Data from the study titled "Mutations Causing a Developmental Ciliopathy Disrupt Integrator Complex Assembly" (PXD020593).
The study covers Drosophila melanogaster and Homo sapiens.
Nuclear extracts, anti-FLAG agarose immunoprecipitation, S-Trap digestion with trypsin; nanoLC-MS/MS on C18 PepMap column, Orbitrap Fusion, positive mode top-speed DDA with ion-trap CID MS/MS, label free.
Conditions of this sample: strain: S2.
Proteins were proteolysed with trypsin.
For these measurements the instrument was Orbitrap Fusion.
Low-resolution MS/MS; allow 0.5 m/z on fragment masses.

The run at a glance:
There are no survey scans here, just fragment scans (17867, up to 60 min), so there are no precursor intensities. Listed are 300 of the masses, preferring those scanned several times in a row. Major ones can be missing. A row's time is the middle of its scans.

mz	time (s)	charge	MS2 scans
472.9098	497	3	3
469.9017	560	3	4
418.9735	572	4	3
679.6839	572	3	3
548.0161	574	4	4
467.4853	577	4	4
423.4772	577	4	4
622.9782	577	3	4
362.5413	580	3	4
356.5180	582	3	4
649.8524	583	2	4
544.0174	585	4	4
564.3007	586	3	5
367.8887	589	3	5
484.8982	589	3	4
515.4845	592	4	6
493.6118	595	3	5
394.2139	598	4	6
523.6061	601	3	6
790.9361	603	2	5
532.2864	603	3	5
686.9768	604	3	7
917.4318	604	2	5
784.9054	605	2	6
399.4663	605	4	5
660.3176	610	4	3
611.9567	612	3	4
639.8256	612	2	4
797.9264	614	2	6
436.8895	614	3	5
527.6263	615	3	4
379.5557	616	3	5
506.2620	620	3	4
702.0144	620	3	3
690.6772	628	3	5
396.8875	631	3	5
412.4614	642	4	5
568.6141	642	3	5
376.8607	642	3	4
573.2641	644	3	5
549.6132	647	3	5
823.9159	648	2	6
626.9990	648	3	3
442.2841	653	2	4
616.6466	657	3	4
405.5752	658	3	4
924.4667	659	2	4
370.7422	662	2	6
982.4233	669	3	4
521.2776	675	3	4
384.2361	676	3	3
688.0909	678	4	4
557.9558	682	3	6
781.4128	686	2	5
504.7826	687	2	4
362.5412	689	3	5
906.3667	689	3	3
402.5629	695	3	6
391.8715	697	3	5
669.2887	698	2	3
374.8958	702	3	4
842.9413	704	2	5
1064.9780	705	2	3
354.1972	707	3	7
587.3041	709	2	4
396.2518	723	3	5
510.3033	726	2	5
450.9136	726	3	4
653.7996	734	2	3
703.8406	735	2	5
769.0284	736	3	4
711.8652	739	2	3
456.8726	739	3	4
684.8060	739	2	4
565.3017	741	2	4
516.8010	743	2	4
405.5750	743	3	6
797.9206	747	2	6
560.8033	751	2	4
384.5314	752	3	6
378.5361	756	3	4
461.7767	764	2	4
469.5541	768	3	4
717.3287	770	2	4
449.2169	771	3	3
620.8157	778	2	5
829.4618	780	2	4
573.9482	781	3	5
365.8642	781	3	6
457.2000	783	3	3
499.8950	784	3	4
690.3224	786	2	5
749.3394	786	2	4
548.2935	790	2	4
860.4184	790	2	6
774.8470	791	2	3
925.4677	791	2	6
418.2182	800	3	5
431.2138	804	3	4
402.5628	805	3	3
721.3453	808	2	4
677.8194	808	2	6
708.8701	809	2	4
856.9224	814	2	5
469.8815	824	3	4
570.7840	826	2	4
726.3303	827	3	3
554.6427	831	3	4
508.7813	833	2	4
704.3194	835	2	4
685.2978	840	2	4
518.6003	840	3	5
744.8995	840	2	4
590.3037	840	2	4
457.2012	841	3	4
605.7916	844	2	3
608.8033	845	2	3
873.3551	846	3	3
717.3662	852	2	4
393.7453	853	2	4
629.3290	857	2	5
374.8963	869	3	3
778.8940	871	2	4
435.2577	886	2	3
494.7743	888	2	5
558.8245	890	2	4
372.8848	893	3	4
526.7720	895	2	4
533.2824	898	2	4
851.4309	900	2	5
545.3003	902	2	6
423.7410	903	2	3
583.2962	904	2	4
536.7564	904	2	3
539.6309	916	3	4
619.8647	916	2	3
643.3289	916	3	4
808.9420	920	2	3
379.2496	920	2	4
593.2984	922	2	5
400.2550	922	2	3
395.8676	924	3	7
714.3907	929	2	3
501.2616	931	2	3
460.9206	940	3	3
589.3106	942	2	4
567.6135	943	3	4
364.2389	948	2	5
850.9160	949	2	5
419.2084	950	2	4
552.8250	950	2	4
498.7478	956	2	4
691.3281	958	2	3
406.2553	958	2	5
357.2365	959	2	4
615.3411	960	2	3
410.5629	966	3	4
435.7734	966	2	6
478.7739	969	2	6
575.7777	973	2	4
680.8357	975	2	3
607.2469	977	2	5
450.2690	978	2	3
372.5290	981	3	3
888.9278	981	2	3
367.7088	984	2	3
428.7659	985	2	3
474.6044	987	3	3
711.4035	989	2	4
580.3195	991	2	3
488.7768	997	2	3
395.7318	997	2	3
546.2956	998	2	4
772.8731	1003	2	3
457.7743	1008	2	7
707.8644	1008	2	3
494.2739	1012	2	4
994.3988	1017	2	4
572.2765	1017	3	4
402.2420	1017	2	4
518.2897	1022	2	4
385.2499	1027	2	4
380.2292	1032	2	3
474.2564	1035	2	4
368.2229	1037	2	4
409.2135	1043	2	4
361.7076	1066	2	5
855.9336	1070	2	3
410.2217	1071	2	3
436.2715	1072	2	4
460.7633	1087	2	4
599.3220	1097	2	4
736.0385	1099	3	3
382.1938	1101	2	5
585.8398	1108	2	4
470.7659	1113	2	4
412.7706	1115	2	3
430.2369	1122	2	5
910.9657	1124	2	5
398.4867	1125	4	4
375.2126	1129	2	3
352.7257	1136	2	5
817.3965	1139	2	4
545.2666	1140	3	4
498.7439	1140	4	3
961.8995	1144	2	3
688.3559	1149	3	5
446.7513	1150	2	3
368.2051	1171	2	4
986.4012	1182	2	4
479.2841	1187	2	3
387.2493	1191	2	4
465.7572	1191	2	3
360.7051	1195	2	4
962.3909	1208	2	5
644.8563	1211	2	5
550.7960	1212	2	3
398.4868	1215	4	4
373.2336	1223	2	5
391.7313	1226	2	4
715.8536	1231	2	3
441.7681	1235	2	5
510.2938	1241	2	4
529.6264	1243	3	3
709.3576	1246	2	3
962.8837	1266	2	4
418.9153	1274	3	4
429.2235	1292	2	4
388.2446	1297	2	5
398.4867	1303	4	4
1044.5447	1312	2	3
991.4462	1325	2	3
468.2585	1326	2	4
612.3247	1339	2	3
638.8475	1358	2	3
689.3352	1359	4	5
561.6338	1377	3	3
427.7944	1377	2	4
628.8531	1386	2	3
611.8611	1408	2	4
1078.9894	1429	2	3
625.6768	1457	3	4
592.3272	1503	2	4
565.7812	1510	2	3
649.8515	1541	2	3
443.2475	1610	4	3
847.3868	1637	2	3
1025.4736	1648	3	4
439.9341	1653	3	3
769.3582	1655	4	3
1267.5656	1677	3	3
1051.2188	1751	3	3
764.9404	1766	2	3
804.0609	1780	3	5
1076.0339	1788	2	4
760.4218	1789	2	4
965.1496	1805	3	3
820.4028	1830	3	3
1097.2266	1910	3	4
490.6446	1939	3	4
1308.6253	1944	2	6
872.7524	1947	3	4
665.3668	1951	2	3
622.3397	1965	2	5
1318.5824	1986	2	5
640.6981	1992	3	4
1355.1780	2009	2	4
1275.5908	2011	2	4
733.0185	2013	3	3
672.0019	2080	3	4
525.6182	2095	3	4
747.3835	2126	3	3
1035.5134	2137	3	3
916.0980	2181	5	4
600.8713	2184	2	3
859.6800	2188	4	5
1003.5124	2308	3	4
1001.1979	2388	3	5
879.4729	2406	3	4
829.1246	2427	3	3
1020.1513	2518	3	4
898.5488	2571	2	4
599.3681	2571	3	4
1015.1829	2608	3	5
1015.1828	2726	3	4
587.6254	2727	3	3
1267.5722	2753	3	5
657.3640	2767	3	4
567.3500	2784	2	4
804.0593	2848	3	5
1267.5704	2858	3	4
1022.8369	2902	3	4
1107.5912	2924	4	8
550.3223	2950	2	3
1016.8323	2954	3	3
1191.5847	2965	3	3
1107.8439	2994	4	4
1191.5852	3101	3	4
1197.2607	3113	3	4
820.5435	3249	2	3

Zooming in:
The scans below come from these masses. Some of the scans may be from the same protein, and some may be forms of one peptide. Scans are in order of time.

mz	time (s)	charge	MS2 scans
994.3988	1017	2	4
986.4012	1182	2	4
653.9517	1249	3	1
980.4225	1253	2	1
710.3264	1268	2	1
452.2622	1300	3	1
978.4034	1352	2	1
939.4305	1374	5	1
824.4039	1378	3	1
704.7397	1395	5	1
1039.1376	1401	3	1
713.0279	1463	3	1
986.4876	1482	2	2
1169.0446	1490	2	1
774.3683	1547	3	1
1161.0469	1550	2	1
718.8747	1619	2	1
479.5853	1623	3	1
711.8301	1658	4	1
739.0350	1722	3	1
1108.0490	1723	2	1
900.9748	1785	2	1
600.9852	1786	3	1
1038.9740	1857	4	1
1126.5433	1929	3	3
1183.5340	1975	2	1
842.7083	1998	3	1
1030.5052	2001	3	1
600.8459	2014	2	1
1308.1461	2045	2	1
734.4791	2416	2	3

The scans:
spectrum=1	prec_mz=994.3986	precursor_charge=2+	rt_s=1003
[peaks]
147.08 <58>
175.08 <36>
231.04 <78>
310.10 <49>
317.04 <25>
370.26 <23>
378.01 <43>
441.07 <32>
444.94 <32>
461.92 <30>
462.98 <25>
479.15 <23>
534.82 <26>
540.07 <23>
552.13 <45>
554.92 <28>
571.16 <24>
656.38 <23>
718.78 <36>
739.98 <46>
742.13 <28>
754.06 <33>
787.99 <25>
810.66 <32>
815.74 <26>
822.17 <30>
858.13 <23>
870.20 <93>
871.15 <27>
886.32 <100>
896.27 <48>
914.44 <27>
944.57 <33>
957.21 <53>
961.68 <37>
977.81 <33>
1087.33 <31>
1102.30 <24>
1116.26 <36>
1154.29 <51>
Best hit: TEM(+15.99)TQYMNSPSM(+15.99)NMYK
Reliability: 0.30
Not ruled out: TEMTQYM(+15.99)NSPSM(+15.99)NMYK (0.30); TEM(+15.99)TQYM(+15.99)NSPSMNMYK (0.25); TEM(+15.99)TQYMNSPSMNM(+15.99)YK (0.05)
Fragment ions, assuming the first:
147.08,y(1)
231.04,b(2)
310.10,y(2)
378.01,b(3)
441.07,y(3)
479.15,b(4)
742.13,a(6)
886.32,y(7)
1087.33,y(9)
1102.30,b(9)

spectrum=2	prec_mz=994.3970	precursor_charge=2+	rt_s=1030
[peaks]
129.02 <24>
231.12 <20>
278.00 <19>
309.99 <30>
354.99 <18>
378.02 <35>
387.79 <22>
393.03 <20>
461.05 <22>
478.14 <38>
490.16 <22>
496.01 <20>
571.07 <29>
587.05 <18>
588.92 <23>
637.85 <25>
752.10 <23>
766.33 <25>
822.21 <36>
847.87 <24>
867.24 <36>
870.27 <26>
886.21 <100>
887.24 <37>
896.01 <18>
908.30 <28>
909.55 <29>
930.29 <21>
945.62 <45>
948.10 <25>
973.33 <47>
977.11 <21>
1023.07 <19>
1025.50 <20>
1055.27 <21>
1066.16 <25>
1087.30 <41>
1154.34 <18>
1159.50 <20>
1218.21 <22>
Best hit: TEM(+15.99)TQYMNSPSMNM(+15.99)YK
Reliability: 0.80
Not ruled out: TEM(+15.99)TQYMNSPSM(+15.99)NMYK (0.20)
Fragment ions, assuming the first:
129.02,y(1)-H2O
309.99,y(2)
378.02,b(3)
461.05,b(4)-H2O
478.14,y(8)-H2O^2
571.07,y(4)
752.10,b(6)-H2O
870.27,y(14)-H2O^2
886.21,y(7)
887.24,y(7) M+1
973.33,y(8)
1087.30,y(9)
1218.21,y(10)

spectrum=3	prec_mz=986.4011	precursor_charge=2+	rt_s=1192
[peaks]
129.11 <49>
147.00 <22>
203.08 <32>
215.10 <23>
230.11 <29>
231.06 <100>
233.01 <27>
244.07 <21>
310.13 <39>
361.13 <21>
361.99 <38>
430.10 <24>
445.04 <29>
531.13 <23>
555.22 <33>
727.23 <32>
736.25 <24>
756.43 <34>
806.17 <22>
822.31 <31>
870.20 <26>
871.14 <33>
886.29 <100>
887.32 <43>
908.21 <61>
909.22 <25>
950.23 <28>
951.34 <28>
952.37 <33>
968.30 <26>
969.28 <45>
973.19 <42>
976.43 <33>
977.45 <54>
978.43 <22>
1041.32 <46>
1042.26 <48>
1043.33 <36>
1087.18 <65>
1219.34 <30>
Best hit: TEMTQYMNSPSM(+15.99)NMYK
Reliability: 0.95
Not ruled out: nothing close
Fragment ions:
129.11,y(1)-H2O
147.00,y(1)
203.08,a(2)
231.06,b(2)
310.13,y(2)
361.99,b(3)
445.04,b(4)-H2O
555.22,y(4)
736.25,b(6)-H2O
806.17,y(13)^2
871.14,y(14)^2
886.29,y(7)
887.32,y(7) M+1
973.19,y(8)
977.45,prec-H2O^2
1087.18,y(9)

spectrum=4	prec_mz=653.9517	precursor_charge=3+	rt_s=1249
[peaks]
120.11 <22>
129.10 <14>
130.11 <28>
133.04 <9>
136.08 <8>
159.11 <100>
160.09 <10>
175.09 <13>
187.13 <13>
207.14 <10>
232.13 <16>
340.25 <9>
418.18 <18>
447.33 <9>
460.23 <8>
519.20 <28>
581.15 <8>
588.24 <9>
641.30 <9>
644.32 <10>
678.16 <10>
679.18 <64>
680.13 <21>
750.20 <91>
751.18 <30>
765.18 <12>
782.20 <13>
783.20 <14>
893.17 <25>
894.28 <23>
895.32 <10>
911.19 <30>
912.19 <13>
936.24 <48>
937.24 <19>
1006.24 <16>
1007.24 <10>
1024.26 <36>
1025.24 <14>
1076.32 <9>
Best hit: EENAHDSQLWAC(+57.02)TWGR
Reliability: 0.99
Not ruled out: nothing close
Fragment ions:
130.11,b(2)^2
159.11,immonium W
175.09,y(1)
187.13,b(3)^2
232.13,y(2)
340.25,y(5)^2
418.18,y(3)
447.33,b(8)-H2O^2
519.20,y(4)
581.15,b(5)
641.30,b(11)^2
678.16,b(6)-H2O
679.18,y(5)
680.13,y(5) M+1
750.20,y(6)
751.18,y(6) M+1
765.18,b(7)-H2O
783.20,b(7)
893.17,b(15)^2 or b(8)-H2O
911.19,b(8)
912.19,b(8) M+1
936.24,y(7)
937.24,y(7) M+1
1006.24,b(9)-H2O
1007.24,b(9)-H2O M+1
1024.26,b(9)
1025.24,b(9) M+1

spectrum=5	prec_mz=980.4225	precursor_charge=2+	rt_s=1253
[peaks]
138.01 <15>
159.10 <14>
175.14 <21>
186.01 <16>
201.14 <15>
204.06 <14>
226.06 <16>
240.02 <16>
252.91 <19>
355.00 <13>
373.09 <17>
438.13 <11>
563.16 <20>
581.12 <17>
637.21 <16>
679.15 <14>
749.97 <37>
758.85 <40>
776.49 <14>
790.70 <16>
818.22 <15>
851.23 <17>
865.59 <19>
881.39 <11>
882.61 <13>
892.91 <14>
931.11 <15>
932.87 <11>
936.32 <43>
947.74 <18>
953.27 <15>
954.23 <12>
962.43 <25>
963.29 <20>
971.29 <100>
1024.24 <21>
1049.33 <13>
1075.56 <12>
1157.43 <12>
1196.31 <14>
The same neutral mass as scan 4, at another charge and at about the same time. The peaks in common include that scan's b(5), b(9), y(1) and y(7).
Best hit: EENAHDSQLWAC(+57.02)TWGR
Reliability: 0.99
Not ruled out: nothing close
Fragment ions:
159.10,immonium W
175.14,y(1)
355.00,b(3)-H2O
373.09,b(3)
563.16,b(5)-H2O
581.12,b(5)
679.15,y(5) or b(6)-NH3
749.97,y(6) or y(12)-H2O^2
758.85,y(12)^2
851.23,y(14)^2
936.32,y(7)
971.29,prec-H2O^2
1024.24,b(9)
1049.33,y(8)

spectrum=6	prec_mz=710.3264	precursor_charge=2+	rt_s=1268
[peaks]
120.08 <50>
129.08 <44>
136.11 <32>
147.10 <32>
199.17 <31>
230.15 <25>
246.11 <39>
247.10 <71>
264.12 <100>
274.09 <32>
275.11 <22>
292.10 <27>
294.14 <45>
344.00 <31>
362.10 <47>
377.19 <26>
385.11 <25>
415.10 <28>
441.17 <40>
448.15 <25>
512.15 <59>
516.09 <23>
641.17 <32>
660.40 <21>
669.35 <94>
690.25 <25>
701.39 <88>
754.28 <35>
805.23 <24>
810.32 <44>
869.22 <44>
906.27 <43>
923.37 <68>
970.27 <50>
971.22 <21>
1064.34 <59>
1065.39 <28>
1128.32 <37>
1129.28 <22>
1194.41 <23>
Best hit: QYSATDLEAFM(+15.99)K
Reliability: 0.99
Not ruled out: nothing close
Fragment ions:
120.08,immonium F
129.08,y(1)-H2O
136.11,immonium Y
147.10,y(1)
264.12,a(2)
274.09,b(2)-H2O
292.10,b(2)
294.14,y(2)
362.10,b(3)-NH3
441.17,y(3)
512.15,y(4)
641.17,y(5)
701.39,prec-H2O^2
754.28,y(6)
869.22,y(7)
970.27,y(8)
971.22,y(8) M+1
1128.32,y(10)
1129.28,y(10) M+1

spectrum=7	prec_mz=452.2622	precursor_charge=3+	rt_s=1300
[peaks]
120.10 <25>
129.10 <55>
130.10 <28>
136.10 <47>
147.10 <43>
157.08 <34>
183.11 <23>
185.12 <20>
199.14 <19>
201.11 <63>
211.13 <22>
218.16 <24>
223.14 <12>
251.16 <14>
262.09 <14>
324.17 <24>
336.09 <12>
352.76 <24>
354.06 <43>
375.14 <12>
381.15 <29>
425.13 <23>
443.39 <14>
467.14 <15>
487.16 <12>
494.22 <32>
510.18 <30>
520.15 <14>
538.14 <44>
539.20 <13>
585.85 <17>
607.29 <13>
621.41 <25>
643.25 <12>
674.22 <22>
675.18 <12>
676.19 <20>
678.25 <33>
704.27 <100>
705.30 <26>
Best hit: LATDHIPILYAK
Reliability: 0.99
Not ruled out: nothing close
Fragment ions:
129.10,y(1)-H2O
136.10,immonium Y
147.10,y(1)
157.08,a(2)
185.12,b(2)
201.11,y(2)-NH3 or b(4)^2
218.16,y(2)
352.76,y(6)^2
375.14,b(7)^2
381.15,y(3)
494.22,y(4)
520.15,b(5)-H2O
538.14,b(5)
539.20,b(5) M+1
585.85,y(10)^2
607.29,y(5)
621.41,y(11)^2
704.27,y(6)
705.30,y(6) M+1

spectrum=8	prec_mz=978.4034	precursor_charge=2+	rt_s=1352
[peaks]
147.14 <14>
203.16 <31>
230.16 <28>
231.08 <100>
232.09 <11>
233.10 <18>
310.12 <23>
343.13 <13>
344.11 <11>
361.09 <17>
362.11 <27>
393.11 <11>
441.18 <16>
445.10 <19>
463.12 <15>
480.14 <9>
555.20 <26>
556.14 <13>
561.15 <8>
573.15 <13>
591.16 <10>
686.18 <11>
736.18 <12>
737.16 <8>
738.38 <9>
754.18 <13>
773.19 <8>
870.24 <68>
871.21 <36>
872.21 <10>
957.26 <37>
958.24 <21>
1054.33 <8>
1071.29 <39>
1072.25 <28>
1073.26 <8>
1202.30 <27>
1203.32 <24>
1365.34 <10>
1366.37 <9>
Compared with scan 3, the neutral mass is about 16.00 Da lighter. Shared peaks include scan 3's b(2), b(3), y(1), y(2) and y(4). Shifted by that mass: that scan's y(7) to 870.24, y(8) to 957.26, y(9) to 1071.29.
Best hit: TEMTQYMNSPSMNMYK
Reliability: 0.99
Not ruled out: nothing close
Fragment ions:
147.14,y(1)
203.16,a(2)
231.08,b(2)
310.12,y(2)
362.11,b(3)
441.18,y(3)
445.10,b(4)-H2O
463.12,b(4)
555.20,y(4)
573.15,b(5)-H2O
591.16,b(5)
686.18,y(5)
736.18,b(6)-H2O
738.38,y(12)-H2O^2
754.18,b(6)
773.19,y(6)
870.24,y(7)
871.21,y(7) M+1
957.26,y(8)
958.24,y(8) M+1
1054.33,y(9)-NH3
1071.29,y(9)
1072.25,y(9) M+1
1202.30,y(10)
1203.32,y(10) M+1
1365.34,y(11)
1366.37,y(11) M+1

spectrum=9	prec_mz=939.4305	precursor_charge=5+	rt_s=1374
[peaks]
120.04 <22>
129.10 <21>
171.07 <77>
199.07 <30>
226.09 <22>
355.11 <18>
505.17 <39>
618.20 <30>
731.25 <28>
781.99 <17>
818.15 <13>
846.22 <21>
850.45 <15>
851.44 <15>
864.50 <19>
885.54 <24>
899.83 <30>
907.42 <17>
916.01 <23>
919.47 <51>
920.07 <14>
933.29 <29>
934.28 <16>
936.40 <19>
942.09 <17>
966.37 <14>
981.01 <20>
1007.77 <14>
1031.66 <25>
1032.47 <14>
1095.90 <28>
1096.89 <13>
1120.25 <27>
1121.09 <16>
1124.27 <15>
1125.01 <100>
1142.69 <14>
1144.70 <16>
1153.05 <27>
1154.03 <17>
Best hit: TPPQELC(+57.02)DVDIKEEENNETFNETFNHHHLNQSDILGSGER
Reliability: 0.90
Not ruled out: nothing close
Fragment ions:
120.04,immonium F
171.07,a(2)
199.07,b(2)
505.17,y(5)
618.20,y(6)
731.25,y(7)
781.99,y(14)^2
818.15,y(21)^3
846.22,y(8)
850.45,y(15)^2
907.42,y(16)^2
933.29,y(9)
934.28,y(9) M+1
981.01,y(17)^2
1031.66,y(18)^2
1095.90,y(19)^2
1142.69,y(29)^3
1153.05,y(20)^2

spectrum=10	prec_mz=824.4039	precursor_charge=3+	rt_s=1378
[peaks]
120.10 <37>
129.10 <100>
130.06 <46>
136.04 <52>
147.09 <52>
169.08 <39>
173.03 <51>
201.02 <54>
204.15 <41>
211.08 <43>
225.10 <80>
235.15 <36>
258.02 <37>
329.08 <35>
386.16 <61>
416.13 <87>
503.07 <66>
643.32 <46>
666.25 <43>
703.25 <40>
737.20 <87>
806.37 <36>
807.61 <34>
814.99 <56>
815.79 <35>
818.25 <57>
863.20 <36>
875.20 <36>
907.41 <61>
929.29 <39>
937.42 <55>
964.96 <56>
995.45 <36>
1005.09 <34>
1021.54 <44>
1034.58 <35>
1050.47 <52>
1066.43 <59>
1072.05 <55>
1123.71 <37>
Best hit: AEQTLDAQN(+0.98)GKYTLSIAYSPDGK
Reliability: 0.90
Not ruled out: AEQTLDAQ(+0.98)NGKYTLSIAYSPDGK (0.10)
Fragment ions, assuming the first:
136.04,immonium Y
147.09,y(1)
173.03,a(2)
201.02,b(2)
204.15,y(2)
329.08,b(3)
416.13,y(4)
503.07,y(5)
666.25,y(6)
737.20,y(7)
907.41,y(17)^2
937.42,y(9)
964.96,y(18)^2
1021.54,y(19)^2
1050.47,y(10)
1072.05,y(20)^2

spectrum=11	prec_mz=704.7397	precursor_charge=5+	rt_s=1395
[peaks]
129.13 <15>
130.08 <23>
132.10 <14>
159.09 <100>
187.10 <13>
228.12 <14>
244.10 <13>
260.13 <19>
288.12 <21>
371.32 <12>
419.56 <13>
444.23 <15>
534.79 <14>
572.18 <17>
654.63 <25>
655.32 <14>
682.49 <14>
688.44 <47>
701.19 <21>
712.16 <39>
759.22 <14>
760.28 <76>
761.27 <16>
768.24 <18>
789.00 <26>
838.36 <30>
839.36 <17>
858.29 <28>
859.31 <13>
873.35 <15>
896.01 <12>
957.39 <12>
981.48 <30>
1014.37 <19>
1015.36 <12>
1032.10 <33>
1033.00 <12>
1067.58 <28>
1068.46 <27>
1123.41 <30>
Best hit: KVNSNESVVGWWATGNDVTNHSSVIHEYYAR
Reliability: 0.90
Not ruled out: nothing close
Fragment ions:
159.09,immonium W
228.12,b(2)
419.56,y(6)^2
572.18,y(4)
654.63,y(17)^3
688.44,y(18)^3
701.19,y(5)
712.16,y(19)^3
759.22,b(7)
838.36,y(6)
839.36,y(6) M+1
858.29,b(8)
859.31,b(8) M+1
896.01,y(15)^2
957.39,b(9)
981.48,y(17)^2
1014.37,b(10)
1015.36,b(10) M+1
1032.10,y(18)^2
1067.58,y(19)^2

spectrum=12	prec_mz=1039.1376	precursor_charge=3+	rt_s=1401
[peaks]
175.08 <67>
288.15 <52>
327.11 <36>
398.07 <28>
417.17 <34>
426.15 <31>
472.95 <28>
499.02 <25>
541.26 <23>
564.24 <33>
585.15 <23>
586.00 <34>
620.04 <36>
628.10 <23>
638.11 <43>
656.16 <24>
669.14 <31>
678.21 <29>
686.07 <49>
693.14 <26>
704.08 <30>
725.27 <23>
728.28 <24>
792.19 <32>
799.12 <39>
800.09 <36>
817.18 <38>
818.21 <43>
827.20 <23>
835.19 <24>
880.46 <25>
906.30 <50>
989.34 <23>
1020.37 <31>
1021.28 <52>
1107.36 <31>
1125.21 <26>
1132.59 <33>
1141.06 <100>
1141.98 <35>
Best hit: SGSSNGLTMPGTAVSTNANSSSSNNNNFELR
Reliability: 0.90
Not ruled out: nothing close
Fragment ions:
175.08,y(1)
288.15,y(2)
417.17,y(3)
472.95,b(6)-NH3
564.24,y(4)
585.15,b(7)-H2O
678.21,y(5)
704.08,b(8)
725.27,b(16)^2
792.19,y(6)
817.18,b(18)^2
818.21,b(9)-NH3
835.19,b(9)
906.30,y(7)
989.34,b(11)
1020.37,y(8)
1107.36,y(9)
1141.06,y(22)^2

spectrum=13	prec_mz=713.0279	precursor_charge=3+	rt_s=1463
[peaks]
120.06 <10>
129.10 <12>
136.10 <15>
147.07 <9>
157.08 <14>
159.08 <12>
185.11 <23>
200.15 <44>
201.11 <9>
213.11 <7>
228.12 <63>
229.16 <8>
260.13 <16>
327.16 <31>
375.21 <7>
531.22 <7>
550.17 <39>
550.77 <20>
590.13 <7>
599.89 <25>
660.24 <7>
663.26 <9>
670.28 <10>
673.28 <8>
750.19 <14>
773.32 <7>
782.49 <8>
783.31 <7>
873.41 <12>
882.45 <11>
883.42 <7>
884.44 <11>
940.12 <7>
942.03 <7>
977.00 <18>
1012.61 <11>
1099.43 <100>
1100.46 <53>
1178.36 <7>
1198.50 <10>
Best hit: IAANWQNSNHN(+0.98)LLEGVDIK
Reliability: 0.35
Not ruled out: IAANWQNSN(+0.98)HNLLEGVDIK (0.35); IAANWQN(+0.98)SNHNLLEGVDIK (0.15); IAAN(+0.98)WQNSNHNLLEGVDIK (0.05)
Fragment ions, assuming the first:
129.10,y(1)-H2O
147.07,y(1)
157.08,a(2)
159.08,immonium W
185.11,b(2)
228.12,a(3)
260.13,y(2)
375.21,y(3)
531.22,y(5)
590.13,y(15)^3
660.24,y(6)
670.28,y(12)^2
773.32,y(7)
782.49,y(14)-H2O^2
873.41,b(16)-NH3^2 or b(16)-H2O^2
884.44,y(15)^2
977.00,y(17)^2
1012.61,y(18)^2

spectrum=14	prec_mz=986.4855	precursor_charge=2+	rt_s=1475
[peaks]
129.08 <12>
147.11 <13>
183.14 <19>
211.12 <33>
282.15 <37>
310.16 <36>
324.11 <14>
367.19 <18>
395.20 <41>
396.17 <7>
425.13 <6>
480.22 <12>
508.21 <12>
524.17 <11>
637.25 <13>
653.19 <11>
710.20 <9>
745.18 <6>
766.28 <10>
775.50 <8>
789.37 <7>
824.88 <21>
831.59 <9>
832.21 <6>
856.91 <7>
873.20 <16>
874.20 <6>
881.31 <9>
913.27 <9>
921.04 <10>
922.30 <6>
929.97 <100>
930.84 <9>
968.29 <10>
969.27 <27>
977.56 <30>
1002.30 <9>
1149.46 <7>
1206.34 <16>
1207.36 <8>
Best hit: IPLALEEGFEYREDYK
Reliability: 0.99
Not ruled out: nothing close
Fragment ions:
129.08,y(1)-H2O
147.11,y(1)
183.14,a(2)
211.12,b(2)
310.16,y(2)
324.11,b(3)
367.19,a(4)
395.20,b(4)
396.17,b(4) M+1
425.13,y(3)
480.22,a(5)
508.21,b(5)
637.25,b(6)
710.20,y(5)
766.28,b(7)
789.37,y(12)^2
824.88,y(13)^2
873.20,y(6)
874.20,y(6) M+1
881.31,y(14)^2
913.27,b(15)^2
921.04,y(15)-H2O^2
929.97,y(15)^2
977.56,prec-H2O^2
1002.30,y(7)
1149.46,y(8)
1206.34,y(9)
1207.36,y(9) M+1

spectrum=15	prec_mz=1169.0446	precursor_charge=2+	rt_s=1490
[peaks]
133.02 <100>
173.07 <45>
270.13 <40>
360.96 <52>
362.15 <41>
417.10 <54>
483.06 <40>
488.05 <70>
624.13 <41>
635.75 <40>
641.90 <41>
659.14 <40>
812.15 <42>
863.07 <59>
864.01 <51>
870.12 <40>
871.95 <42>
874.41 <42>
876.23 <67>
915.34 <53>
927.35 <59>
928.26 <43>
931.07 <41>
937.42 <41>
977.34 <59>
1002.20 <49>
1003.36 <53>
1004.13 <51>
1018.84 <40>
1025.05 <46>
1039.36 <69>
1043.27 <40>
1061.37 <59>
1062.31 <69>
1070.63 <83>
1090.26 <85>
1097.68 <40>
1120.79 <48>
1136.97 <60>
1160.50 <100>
Best hit: SLC(+57.02)FSPNSQLLLTASDDGHM(+15.99)K
Reliability: 0.90
Not ruled out: nothing close
Fragment ions:
173.07,a(2)
360.96,b(3)
488.05,y(4)
871.95,y(16)^2
876.23,y(8)
915.34,y(17)^2
977.34,y(9)
1090.26,y(10)

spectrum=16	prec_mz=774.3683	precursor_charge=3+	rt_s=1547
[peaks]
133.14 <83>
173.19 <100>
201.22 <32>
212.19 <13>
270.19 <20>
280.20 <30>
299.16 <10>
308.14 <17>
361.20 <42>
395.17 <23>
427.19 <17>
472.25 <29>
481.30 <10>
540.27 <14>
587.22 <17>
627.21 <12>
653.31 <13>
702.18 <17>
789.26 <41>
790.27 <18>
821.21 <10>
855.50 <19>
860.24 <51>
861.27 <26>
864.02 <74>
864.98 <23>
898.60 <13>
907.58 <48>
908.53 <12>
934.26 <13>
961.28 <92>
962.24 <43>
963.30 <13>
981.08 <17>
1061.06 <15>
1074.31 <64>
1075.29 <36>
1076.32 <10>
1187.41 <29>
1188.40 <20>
Compared with scan 15, the neutral mass is about 15.99 Da lighter. The peaks in common include that scan's b(3). Moved by the same mass, divided by the ion's charge: that scan's y(4) to 472.25, y(8) to 860.24, y(9) to 961.28, y(10) to 1074.31, y(16)^2 to 864.02.
Best hit: SLC(+57.02)FSPNSQLLLTASDDGHMK
Reliability: 0.99
Not ruled out: nothing close
Fragment ions:
173.19,a(2)
201.22,b(2)
361.20,b(3)
395.17,y(7)^2
472.25,y(4)
481.30,y(9)^2
587.22,y(5)
702.18,y(6)
789.26,y(7)
790.27,y(7) M+1
860.24,y(8)
861.27,y(8) M+1
864.02,y(16)^2
898.60,y(17)-H2O^2
907.58,y(17)^2
961.28,y(9)
962.24,y(9) M+1
981.08,y(18)^2
1061.06,y(19)^2
1074.31,y(10)
1075.29,y(10) M+1
1187.41,y(11)
1188.40,y(11) M+1

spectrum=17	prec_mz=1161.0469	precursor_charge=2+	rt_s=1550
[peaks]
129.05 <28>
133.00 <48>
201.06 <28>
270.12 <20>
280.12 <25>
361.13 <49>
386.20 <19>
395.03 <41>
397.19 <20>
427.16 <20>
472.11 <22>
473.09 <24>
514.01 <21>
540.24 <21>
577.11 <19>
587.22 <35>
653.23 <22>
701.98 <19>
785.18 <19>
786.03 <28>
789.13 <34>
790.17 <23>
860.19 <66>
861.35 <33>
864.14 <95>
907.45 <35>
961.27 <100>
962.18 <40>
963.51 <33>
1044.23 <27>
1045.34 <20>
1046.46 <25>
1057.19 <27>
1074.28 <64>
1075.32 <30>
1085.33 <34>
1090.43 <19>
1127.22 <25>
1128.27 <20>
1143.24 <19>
Same neutral mass as scan 16, at another charge and at about the same time. Shared peaks include that scan's y(5), y(6), y(7), y(8), y(9), y(10), y(16)^2 and y(17)^2.
Best hit: SLC(+57.02)FSPNSQLLLTASDDGHMK
Reliability: 0.99
Not ruled out: nothing close
Fragment ions:
129.05,y(1)-H2O
201.06,b(2)
361.13,b(3)
397.19,y(3)-H2O
472.11,y(4)
577.11,b(5)-H2O
587.22,y(5)
701.98,y(6)
789.13,y(7)
860.19,y(8)
861.35,y(8) M+1
864.14,y(16)^2
907.45,y(17)^2
961.27,y(9)
962.18,y(9) M+1
1074.28,y(10)
1075.32,y(10) M+1

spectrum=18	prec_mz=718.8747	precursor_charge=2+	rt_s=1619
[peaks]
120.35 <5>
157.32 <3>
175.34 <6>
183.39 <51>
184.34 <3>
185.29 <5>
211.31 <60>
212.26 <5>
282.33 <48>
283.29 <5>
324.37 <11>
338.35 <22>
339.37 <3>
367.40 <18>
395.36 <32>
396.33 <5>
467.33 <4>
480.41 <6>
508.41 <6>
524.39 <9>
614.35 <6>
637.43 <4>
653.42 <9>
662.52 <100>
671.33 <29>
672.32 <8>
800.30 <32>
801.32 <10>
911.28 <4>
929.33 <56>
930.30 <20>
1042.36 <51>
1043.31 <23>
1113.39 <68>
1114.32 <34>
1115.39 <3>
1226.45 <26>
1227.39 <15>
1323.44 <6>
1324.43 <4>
Against scan 14, this peptide measures about 535.22 Da lighter. Recurring here: that scan's b(2), b(3), b(4), b(5) and b(6). Shifted by that mass: scan 14's y(5) to 175.34 (y(1) here), y(6) to 338.35 (y(2) here), y(7) to 467.33 (y(3) here), y(8) to 614.35 (y(4) here), y(9) to 671.33 (y(5) here).
Best hit: IPLALEEGFEYR
Reliability: 0.99
Not ruled out: nothing close
Fragment ions:
175.34,y(1)
183.39,a(2)
211.31,b(2)
324.37,b(3)
338.35,y(2)
367.40,a(4)
395.36,b(4)
396.33,b(4) M+1
467.33,y(3)
480.41,a(5)
508.41,b(5)
614.35,y(4)
637.43,b(6)
653.42,y(11)-H2O^2 or y(5)-H2O
662.52,y(11)^2
671.33,y(5)
672.32,y(5) M+1
800.30,y(6)
801.32,y(6) M+1
911.28,y(7)-H2O
929.33,y(7)
930.30,y(7) M+1
1042.36,y(8)
1043.31,y(8) M+1
1113.39,y(9)
1114.32,y(9) M+1
1226.45,y(10)
1227.39,y(10) M+1
1323.44,y(11)
1324.43,y(11) M+1

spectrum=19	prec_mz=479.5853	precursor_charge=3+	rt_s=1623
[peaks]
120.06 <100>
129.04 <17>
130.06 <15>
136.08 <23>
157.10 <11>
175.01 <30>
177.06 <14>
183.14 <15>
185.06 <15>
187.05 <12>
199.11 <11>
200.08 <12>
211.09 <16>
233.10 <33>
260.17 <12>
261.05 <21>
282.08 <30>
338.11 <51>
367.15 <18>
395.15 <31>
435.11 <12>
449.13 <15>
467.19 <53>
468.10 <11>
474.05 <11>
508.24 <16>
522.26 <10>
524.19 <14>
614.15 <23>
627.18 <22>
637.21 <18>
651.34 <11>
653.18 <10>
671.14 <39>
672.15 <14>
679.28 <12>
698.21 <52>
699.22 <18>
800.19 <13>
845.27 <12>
The same neutral mass as scan 18, at another charge and at about the same time. Recurring here: scan 18's b(5), b(6), y(1), y(2), y(3), y(4), y(5) and y(6).
Best hit: IPLALEEGFEYR
Reliability: 0.99
Not ruled out: nothing close
Fragment ions:
120.06,immonium F
136.08,immonium Y
157.10,y(1)-H2O
175.01,y(1)
183.14,a(2)
211.09,b(2)
338.11,y(2)
367.15,a(4)
395.15,b(4)
449.13,y(3)-H2O
467.19,y(3)
468.10,y(3) M+1
508.24,b(5)
614.15,y(4)
637.21,b(6)
653.18,y(5)-H2O or y(11)-H2O^2
671.14,y(5)
672.15,y(5) M+1
800.19,y(6)

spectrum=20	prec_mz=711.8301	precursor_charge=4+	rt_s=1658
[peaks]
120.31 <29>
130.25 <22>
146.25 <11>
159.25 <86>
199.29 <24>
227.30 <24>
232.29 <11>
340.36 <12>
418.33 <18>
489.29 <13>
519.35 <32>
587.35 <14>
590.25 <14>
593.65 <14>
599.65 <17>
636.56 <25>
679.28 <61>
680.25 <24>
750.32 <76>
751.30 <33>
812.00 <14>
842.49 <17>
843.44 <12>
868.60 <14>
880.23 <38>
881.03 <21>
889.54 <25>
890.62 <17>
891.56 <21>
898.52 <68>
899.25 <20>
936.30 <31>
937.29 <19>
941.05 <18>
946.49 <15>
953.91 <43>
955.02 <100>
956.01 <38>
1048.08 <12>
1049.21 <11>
Against scan 4, the neutral mass is about 884.46 Da heavier. Recurring here: scan 4's y(2), y(3), y(4), y(5), y(5)^2, y(6) and y(7).
Best hit: (+42.01)-MFSVLHKEENAHDSQLWAC(+57.02)TWGR
Reliability: 0.90
Not ruled out: nothing close
Fragment ions:
120.31,immonium F
159.25,immonium W
232.29,y(2)
340.36,y(5)^2
418.33,y(3)
489.29,b(4)-H2O or b(12)^3
519.35,y(4)
599.65,b(15)^3
679.28,y(5)
680.25,y(5) M+1
750.32,y(6)
751.30,y(6) M+1
842.49,y(14)-H2O^2 or y(21)^3
889.54,b(15)-H2O^2
898.52,b(15)^2
936.30,y(7)
937.29,y(7) M+1
955.02,b(16)^2
1048.08,b(17)^2

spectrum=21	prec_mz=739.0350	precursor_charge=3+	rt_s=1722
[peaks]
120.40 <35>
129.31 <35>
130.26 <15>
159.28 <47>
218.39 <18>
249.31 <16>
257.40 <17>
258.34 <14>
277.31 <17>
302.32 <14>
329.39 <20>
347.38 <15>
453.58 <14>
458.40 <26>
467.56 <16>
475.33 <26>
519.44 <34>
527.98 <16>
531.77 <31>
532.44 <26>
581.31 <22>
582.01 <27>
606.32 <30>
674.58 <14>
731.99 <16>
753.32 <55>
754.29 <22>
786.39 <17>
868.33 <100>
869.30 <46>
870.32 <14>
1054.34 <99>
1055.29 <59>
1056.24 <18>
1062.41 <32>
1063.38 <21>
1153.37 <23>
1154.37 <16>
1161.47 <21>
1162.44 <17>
Best hit: KKPSPFTFEVWDFMQEAK
Reliability: 0.99
Not ruled out: nothing close
Fragment ions:
129.31,b(2)^2
159.28,immonium W
257.40,b(2)
347.38,y(3)
467.56,b(8)^2
475.33,y(4)
527.98,y(8)^2
531.77,b(9)^2
581.31,b(10)^2
606.32,y(5)
674.58,b(11)^2
731.99,b(12)^2
753.32,y(6)
754.29,y(6) M+1
786.39,b(7)
868.33,y(7)
869.30,y(7) M+1
1054.34,y(8)
1055.29,y(8) M+1
1062.41,b(9)
1063.38,b(9) M+1
1153.37,y(9)
1154.37,y(9) M+1
1161.47,b(10)
1162.44,b(10) M+1

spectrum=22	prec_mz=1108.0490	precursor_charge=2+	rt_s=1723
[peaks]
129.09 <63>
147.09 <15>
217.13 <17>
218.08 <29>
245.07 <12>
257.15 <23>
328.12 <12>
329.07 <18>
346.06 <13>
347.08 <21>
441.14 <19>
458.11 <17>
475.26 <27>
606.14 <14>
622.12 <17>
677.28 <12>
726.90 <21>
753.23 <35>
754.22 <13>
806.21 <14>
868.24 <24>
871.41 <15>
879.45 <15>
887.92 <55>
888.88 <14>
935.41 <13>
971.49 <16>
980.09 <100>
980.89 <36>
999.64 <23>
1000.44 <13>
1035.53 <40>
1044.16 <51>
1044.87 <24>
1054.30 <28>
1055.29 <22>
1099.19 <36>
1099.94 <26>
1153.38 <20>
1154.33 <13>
Same neutral mass as scan 21, in a different charge state and at about the same time. Recurring here: that scan's b(2), y(3), y(4), y(5), y(6), y(7), y(8) and y(9).
Best hit: KKPSPFTFEVWDFMQEAK
Reliability: 0.99
Not ruled out: nothing close
Fragment ions:
147.09,y(1)
218.08,y(2)
257.15,b(2)
329.07,y(3)-H2O
347.08,y(3)
441.14,b(4)
458.11,y(4)-NH3
475.26,y(4)
606.14,y(5)
753.23,y(6)
754.22,y(6) M+1
868.24,y(7)
887.92,y(14)^2
980.09,y(16)^2
1044.16,y(17)^2
1054.30,y(8)
1055.29,y(8) M+1
1099.19,prec-H2O^2
1153.38,y(9)
1154.33,y(9) M+1

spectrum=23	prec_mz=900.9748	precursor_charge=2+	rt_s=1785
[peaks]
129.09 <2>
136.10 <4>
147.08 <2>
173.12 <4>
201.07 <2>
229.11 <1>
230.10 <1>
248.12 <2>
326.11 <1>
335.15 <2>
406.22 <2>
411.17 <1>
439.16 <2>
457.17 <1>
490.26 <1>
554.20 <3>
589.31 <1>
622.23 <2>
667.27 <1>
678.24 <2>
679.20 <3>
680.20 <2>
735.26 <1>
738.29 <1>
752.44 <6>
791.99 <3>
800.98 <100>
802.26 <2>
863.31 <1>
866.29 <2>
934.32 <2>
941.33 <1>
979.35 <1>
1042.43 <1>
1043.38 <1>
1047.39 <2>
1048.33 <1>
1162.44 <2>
Best hit: TVPPMLDLAQISEASTK
Reliability: 0.99
Not ruled out: nothing close
Fragment ions:
147.08,y(1)
173.12,a(2)
201.07,b(2)
248.12,y(2)
335.15,y(3)
406.22,y(4)
622.23,y(6)
752.44,y(14)^2
791.99,y(15)-H2O^2
800.98,y(15)^2
934.32,y(9)
1047.39,y(10)
1048.33,y(10) M+1

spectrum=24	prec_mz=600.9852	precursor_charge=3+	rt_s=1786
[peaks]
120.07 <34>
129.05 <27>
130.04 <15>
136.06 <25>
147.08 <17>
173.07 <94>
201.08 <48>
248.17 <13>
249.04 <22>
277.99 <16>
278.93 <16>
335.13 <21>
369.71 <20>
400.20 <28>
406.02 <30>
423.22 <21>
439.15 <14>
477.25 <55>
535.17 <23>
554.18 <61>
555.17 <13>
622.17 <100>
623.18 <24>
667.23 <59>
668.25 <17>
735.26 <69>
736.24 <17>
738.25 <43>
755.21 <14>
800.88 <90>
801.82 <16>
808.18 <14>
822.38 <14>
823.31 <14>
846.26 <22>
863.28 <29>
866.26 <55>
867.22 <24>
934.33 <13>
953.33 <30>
Same neutral mass as scan 23, at another charge and at about the same time. Shared peaks include scan 23's b(2), y(1), y(2), y(3), y(4), y(6), y(9) and y(15)^2.
Best hit: TVPPMLDLAQISEASTK
Reliability: 0.99
Not ruled out: nothing close
Fragment ions:
129.05,y(1)-H2O
147.08,y(1)
173.07,a(2)
201.08,b(2)
248.17,y(2)
335.13,y(3)
406.02,y(4)
423.22,y(8)-H2O^2
535.17,y(5)
622.17,y(6)
623.18,y(6) M+1
735.26,y(7)
800.88,y(15)^2
846.26,y(8)-NH3
863.28,y(8)
934.33,y(9)

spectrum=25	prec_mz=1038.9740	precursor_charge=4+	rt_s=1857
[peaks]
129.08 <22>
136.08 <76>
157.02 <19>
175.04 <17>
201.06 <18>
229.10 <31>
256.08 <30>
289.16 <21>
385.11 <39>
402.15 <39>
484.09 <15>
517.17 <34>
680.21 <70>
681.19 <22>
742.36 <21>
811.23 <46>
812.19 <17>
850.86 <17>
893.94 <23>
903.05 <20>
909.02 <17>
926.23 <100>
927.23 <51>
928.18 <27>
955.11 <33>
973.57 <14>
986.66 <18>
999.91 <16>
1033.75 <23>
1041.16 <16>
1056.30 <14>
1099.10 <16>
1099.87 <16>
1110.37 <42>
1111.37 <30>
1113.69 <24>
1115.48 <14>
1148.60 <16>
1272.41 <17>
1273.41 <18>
Best hit: GVVEVTNC(+57.02)FC(+57.02)VPHKEHDDQVEAELSYALDMYDLNR
Reliability: 0.99
Not ruled out: nothing close
Fragment ions:
136.08,immonium Y
157.02,b(2)
175.04,y(1)
256.08,b(3)
289.16,y(2)
385.11,b(4)
402.15,y(3)
484.09,b(5)
517.17,y(4)
680.21,y(5)
681.19,y(5) M+1
811.23,y(6)
812.19,y(6) M+1
893.94,b(23)^3
926.23,y(7)
927.23,y(7) M+1
1099.10,y(27)^3
1110.37,y(9)
1111.37,y(9) M+1
1273.41,y(10)

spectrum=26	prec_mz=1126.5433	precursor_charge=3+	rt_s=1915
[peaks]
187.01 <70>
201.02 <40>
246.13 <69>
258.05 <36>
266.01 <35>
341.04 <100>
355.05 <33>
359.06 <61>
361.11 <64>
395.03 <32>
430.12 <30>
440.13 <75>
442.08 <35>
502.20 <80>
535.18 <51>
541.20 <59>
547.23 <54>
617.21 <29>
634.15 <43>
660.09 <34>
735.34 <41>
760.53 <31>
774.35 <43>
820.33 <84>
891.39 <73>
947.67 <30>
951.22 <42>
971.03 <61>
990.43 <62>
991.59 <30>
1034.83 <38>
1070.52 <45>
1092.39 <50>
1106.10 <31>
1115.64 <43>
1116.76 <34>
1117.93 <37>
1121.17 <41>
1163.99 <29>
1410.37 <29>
Best hit: GHALGVVSVAVSSDGQTIASSSLDSTMC(+57.02)LWDAR
Reliability: 0.90
Not ruled out: nothing close
Fragment ions:
246.13,y(2)
266.01,b(3)
361.11,y(3)
535.18,b(6)
547.23,y(4)
617.21,b(7)-NH3
634.15,b(7)
820.33,b(9) or y(6)
891.39,b(10)
951.22,y(7)
990.43,b(11)
991.59,b(11) M+1
1163.99,b(25)^2

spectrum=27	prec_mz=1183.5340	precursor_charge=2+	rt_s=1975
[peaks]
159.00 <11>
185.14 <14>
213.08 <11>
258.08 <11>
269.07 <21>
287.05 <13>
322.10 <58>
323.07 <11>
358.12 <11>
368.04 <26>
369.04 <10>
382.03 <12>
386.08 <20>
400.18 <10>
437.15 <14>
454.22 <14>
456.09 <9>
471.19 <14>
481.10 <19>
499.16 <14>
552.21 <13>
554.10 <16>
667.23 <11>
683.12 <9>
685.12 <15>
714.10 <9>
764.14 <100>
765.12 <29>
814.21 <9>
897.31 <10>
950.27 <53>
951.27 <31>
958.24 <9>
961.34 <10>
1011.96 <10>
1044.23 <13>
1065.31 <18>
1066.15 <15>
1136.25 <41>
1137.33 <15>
Best hit: IAGGTVWEDTSLADWPDDDFR
Reliability: 0.99
Not ruled out: nothing close
Fragment ions:
159.00,immonium W
185.14,b(2)
322.10,y(2)
382.03,b(5)-H2O
400.18,b(5)
437.15,y(3)
471.19,a(6)
481.10,b(6)-H2O
499.16,b(6)
552.21,y(4)
667.23,y(5) or b(7)-H2O
685.12,b(7)
764.14,y(6)
765.12,y(6) M+1
814.21,b(8)
950.27,y(7)
951.27,y(7) M+1
1065.31,y(8)
1066.15,y(8) M+1
1136.25,y(9)
1137.33,y(9) M+1

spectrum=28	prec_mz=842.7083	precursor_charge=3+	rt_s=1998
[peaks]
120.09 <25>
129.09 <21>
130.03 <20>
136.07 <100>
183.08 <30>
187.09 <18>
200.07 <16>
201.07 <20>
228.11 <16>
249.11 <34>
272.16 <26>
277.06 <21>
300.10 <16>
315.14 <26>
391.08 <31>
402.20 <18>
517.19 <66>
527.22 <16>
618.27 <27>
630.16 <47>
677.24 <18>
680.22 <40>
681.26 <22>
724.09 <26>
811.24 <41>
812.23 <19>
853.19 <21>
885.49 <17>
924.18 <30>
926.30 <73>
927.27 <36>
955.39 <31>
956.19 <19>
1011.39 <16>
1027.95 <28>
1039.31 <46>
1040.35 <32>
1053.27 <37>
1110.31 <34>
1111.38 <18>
Compared with scan 25, this peptide measures about 1626.76 Da lighter. Shared peaks include scan 25's y(3), y(4), y(5), y(6), y(7) and y(9).
Best hit: EHDDQVEAELSYALDMYDLNR
Reliability: 0.99
Not ruled out: nothing close
Fragment ions:
136.07,immonium Y
249.11,b(4)^2
402.20,y(3)
517.19,y(4)
527.22,b(9)^2
618.27,b(11)-H2O^2
680.22,y(5)
681.26,y(5) M+1
724.09,b(6)
811.24,y(6)
812.23,y(6) M+1
853.19,b(7)
924.18,b(8) or b(16)^2
926.30,y(7)
927.27,y(7) M+1
1039.31,y(8)
1040.35,y(8) M+1
1053.27,b(9)
1110.31,y(9)
1111.38,y(9) M+1

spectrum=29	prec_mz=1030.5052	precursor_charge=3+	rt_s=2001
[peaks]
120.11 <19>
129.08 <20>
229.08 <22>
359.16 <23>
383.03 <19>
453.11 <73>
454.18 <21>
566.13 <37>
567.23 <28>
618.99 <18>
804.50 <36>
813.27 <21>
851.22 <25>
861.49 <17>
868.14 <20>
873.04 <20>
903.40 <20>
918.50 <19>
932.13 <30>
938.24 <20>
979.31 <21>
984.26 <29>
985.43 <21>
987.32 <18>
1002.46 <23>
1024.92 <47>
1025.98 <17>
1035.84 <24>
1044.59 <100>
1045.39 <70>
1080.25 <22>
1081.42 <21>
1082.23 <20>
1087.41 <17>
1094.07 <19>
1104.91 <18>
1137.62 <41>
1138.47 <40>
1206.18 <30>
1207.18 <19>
Best hit: (-17.03)-QLLDLIHSVPHMTHEQFTQMFNANVR
Reliability: 0.99
Not ruled out: nothing close
Fragment ions:
120.11,immonium F
453.11,b(4)
454.18,b(4) M+1
566.13,b(5)
804.50,y(20)^3
851.22,y(7)
868.14,b(15)^2
903.40,b(8)
932.13,b(16)^2
979.31,y(8)
1002.46,b(9)
1035.84,y(17)-NH3^2 or y(17)-H2O^2
1044.59,y(17)^2
1080.25,y(9)
1094.07,y(18)^2
1137.62,y(19)^2
1206.18,y(20)^2

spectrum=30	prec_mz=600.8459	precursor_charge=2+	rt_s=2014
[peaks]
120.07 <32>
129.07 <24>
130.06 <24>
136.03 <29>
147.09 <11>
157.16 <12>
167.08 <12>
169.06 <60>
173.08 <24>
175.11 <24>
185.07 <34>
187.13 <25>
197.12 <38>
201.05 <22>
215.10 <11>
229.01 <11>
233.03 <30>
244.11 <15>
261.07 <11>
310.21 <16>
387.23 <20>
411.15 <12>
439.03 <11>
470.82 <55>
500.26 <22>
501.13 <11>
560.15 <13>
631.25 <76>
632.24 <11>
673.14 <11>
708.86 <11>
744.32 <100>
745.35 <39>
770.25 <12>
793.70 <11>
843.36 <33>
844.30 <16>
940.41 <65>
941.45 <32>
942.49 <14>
Best hit: EMPVLMIVLR
Reliability: 0.99
Not ruled out: nothing close
Fragment ions:
175.11,y(1)
233.03,a(2)
261.07,b(2)
387.23,y(3)
439.03,b(4)-H2O
470.82,y(8)^2
500.26,y(4)
631.25,y(5)
632.24,y(5) M+1
744.32,y(6)
745.35,y(6) M+1
843.36,y(7)
844.30,y(7) M+1
940.41,y(8)
941.45,y(8) M+1

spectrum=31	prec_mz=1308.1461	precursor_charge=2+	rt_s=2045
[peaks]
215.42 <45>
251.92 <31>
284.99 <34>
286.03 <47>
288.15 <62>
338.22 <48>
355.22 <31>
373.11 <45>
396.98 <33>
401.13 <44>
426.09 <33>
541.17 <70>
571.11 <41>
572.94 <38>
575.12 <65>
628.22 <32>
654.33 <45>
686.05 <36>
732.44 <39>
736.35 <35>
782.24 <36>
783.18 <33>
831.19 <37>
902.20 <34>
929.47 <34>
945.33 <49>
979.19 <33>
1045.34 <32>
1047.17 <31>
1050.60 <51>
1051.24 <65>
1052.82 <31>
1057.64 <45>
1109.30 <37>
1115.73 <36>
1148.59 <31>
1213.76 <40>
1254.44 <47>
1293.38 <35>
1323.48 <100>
Against scan 18, this peptide measures about 1178.54 Da heavier. Shared peaks include that scan's y(2), y(7) and y(11).
Best hit: SEALDGIDYSKIPLALEEGFEYR
Reliability: 0.90
Not ruled out: nothing close
Fragment ions:
288.15,b(3)
338.22,y(2)
401.13,b(4)
572.94,b(6)
686.05,b(7)
929.47,y(7)
1050.60,y(18)^2
1051.24,b(10)
1323.48,y(11)

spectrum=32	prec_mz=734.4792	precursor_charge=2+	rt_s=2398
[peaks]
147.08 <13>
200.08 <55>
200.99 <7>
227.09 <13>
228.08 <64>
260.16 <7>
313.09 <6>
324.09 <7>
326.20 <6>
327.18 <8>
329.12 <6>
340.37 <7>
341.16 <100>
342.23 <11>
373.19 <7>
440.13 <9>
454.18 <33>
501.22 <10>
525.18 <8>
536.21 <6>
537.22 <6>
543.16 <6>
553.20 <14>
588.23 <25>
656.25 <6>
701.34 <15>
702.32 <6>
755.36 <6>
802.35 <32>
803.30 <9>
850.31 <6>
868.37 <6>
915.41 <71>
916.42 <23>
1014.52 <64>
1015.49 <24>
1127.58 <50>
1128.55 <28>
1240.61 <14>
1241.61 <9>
Best hit: NLLLVITLSQLIK
Reliability: 0.99
Not ruled out: nothing close
Fragment ions:
147.08,y(1)
200.08,a(2)
228.08,b(2)
260.16,y(2)
313.09,a(3)
324.09,b(3)-NH3
341.16,b(3)
373.19,y(3)
454.18,b(4)
501.22,y(4)
525.18,a(5)
536.21,b(5)-NH3
553.20,b(5)
588.23,y(5)
701.34,y(6)
702.32,y(6) M+1
802.35,y(7)
803.30,y(7) M+1
915.41,y(8)
916.42,y(8) M+1
1014.52,y(9)
1015.49,y(9) M+1
1127.58,y(10)
1128.55,y(10) M+1
1240.61,y(11)
1241.61,y(11) M+1

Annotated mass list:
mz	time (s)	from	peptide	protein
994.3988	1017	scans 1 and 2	TEM(+15.99)TQYMNSPSMNM(+15.99)YK (site uncertain)	apt-RB
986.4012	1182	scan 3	TEMTQYMNSPSM(+15.99)NMYK	apt-RB
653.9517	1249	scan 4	EENAHDSQLWAC(+57.02)TWGR	Ski8
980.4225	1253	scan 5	EENAHDSQLWAC(+57.02)TWGR	Ski8
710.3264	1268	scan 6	QYSATDLEAFM(+15.99)K	apt-RB
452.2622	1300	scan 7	LATDHIPILYAK	Gfat2
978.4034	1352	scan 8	TEMTQYMNSPSMNMYK	apt-RB
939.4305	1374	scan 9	TPPQELC(+57.02)DVDIKEEENNETFNETFNHHHLNQSDILGSGER	apt-RB
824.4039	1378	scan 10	AEQTLDAQN(+0.98)GKYTLSIAYSPDGK (site uncertain)	Ski8
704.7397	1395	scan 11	KVNSNESVVGWWATGNDVTNHSSVIHEYYAR	eIF3f1
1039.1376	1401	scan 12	SGSSNGLTMPGTAVSTNANSSSSNNNNFELR	apt-RB
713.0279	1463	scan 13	IAANWQNSNHN(+0.98)LLEGVDIK (site uncertain)	apt-RB
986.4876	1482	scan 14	IPLALEEGFEYREDYK	apt-RB
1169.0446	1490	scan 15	SLC(+57.02)FSPNSQLLLTASDDGHM(+15.99)K	Ski8
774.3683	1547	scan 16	SLC(+57.02)FSPNSQLLLTASDDGHMK	Ski8
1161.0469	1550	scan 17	SLC(+57.02)FSPNSQLLLTASDDGHMK	Ski8
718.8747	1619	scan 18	IPLALEEGFEYR	apt-RB
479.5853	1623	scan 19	IPLALEEGFEYR	apt-RB
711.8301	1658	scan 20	(+42.01)-MFSVLHKEENAHDSQLWAC(+57.02)TWGR	Ski8
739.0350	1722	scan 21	KKPSPFTFEVWDFMQEAK	apt-RB
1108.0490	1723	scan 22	KKPSPFTFEVWDFMQEAK	apt-RB
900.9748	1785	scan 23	TVPPMLDLAQISEASTK	eIF3f1
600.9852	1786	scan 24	TVPPMLDLAQISEASTK	eIF3f1
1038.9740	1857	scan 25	GVVEVTNC(+57.02)FC(+57.02)VPHKEHDDQVEAELSYALDMYDLNR	eIF3f1
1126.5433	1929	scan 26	GHALGVVSVAVSSDGQTIASSSLDSTMC(+57.02)LWDAR	Ski8
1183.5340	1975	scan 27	IAGGTVWEDTSLADWPDDDFR	RNA-binding protein 42 (Q9VND7)
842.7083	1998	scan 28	EHDDQVEAELSYALDMYDLNR	eIF3f1
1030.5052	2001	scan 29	(-17.03)-QLLDLIHSVPHMTHEQFTQMFNANVR	eIF3f1
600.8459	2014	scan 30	EMPVLMIVLR	Gfat2
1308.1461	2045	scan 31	SEALDGIDYSKIPLALEEGFEYR	apt-RB
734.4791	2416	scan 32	NLLLVITLSQLIK	eIF3f1

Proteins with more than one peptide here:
- Scans 1, 2, 3, 6, 8, 9, 12, 13, 14, 18, 19, 21, 22 and 31: 9 peptides of Regulatory protein zeste (apt-RB, D3DMD0). These scans cover residues 45-91, 188-205, 210-236, 249-288 and 440-470 of its 523 residues.
- Scans 4, 5, 10, 15, 16, 17, 20 and 26: 5 peptides of Uncharacterized protein (Ski8, Q9XZ19). These scans cover residues 1-23, 83-115, 161-183 and 217-237 of its 331 residues.
- Scans 7 and 30: 2 peptides of glutamine--fructose-6-phosphate transaminase (isomerizing) (Gfat2, Q9VAW3). These scans cover residues 212-223 and 588-597 of its 683 residues.
- Scans 11, 23, 24, 25, 28, 29 and 32: 6 peptides of Eukaryotic translation initiation factor 3 subunit F-1 (eIF3f1, Q9VN50). These scans cover residues 43-108, 182-198 and 227-265 of its 280 residues.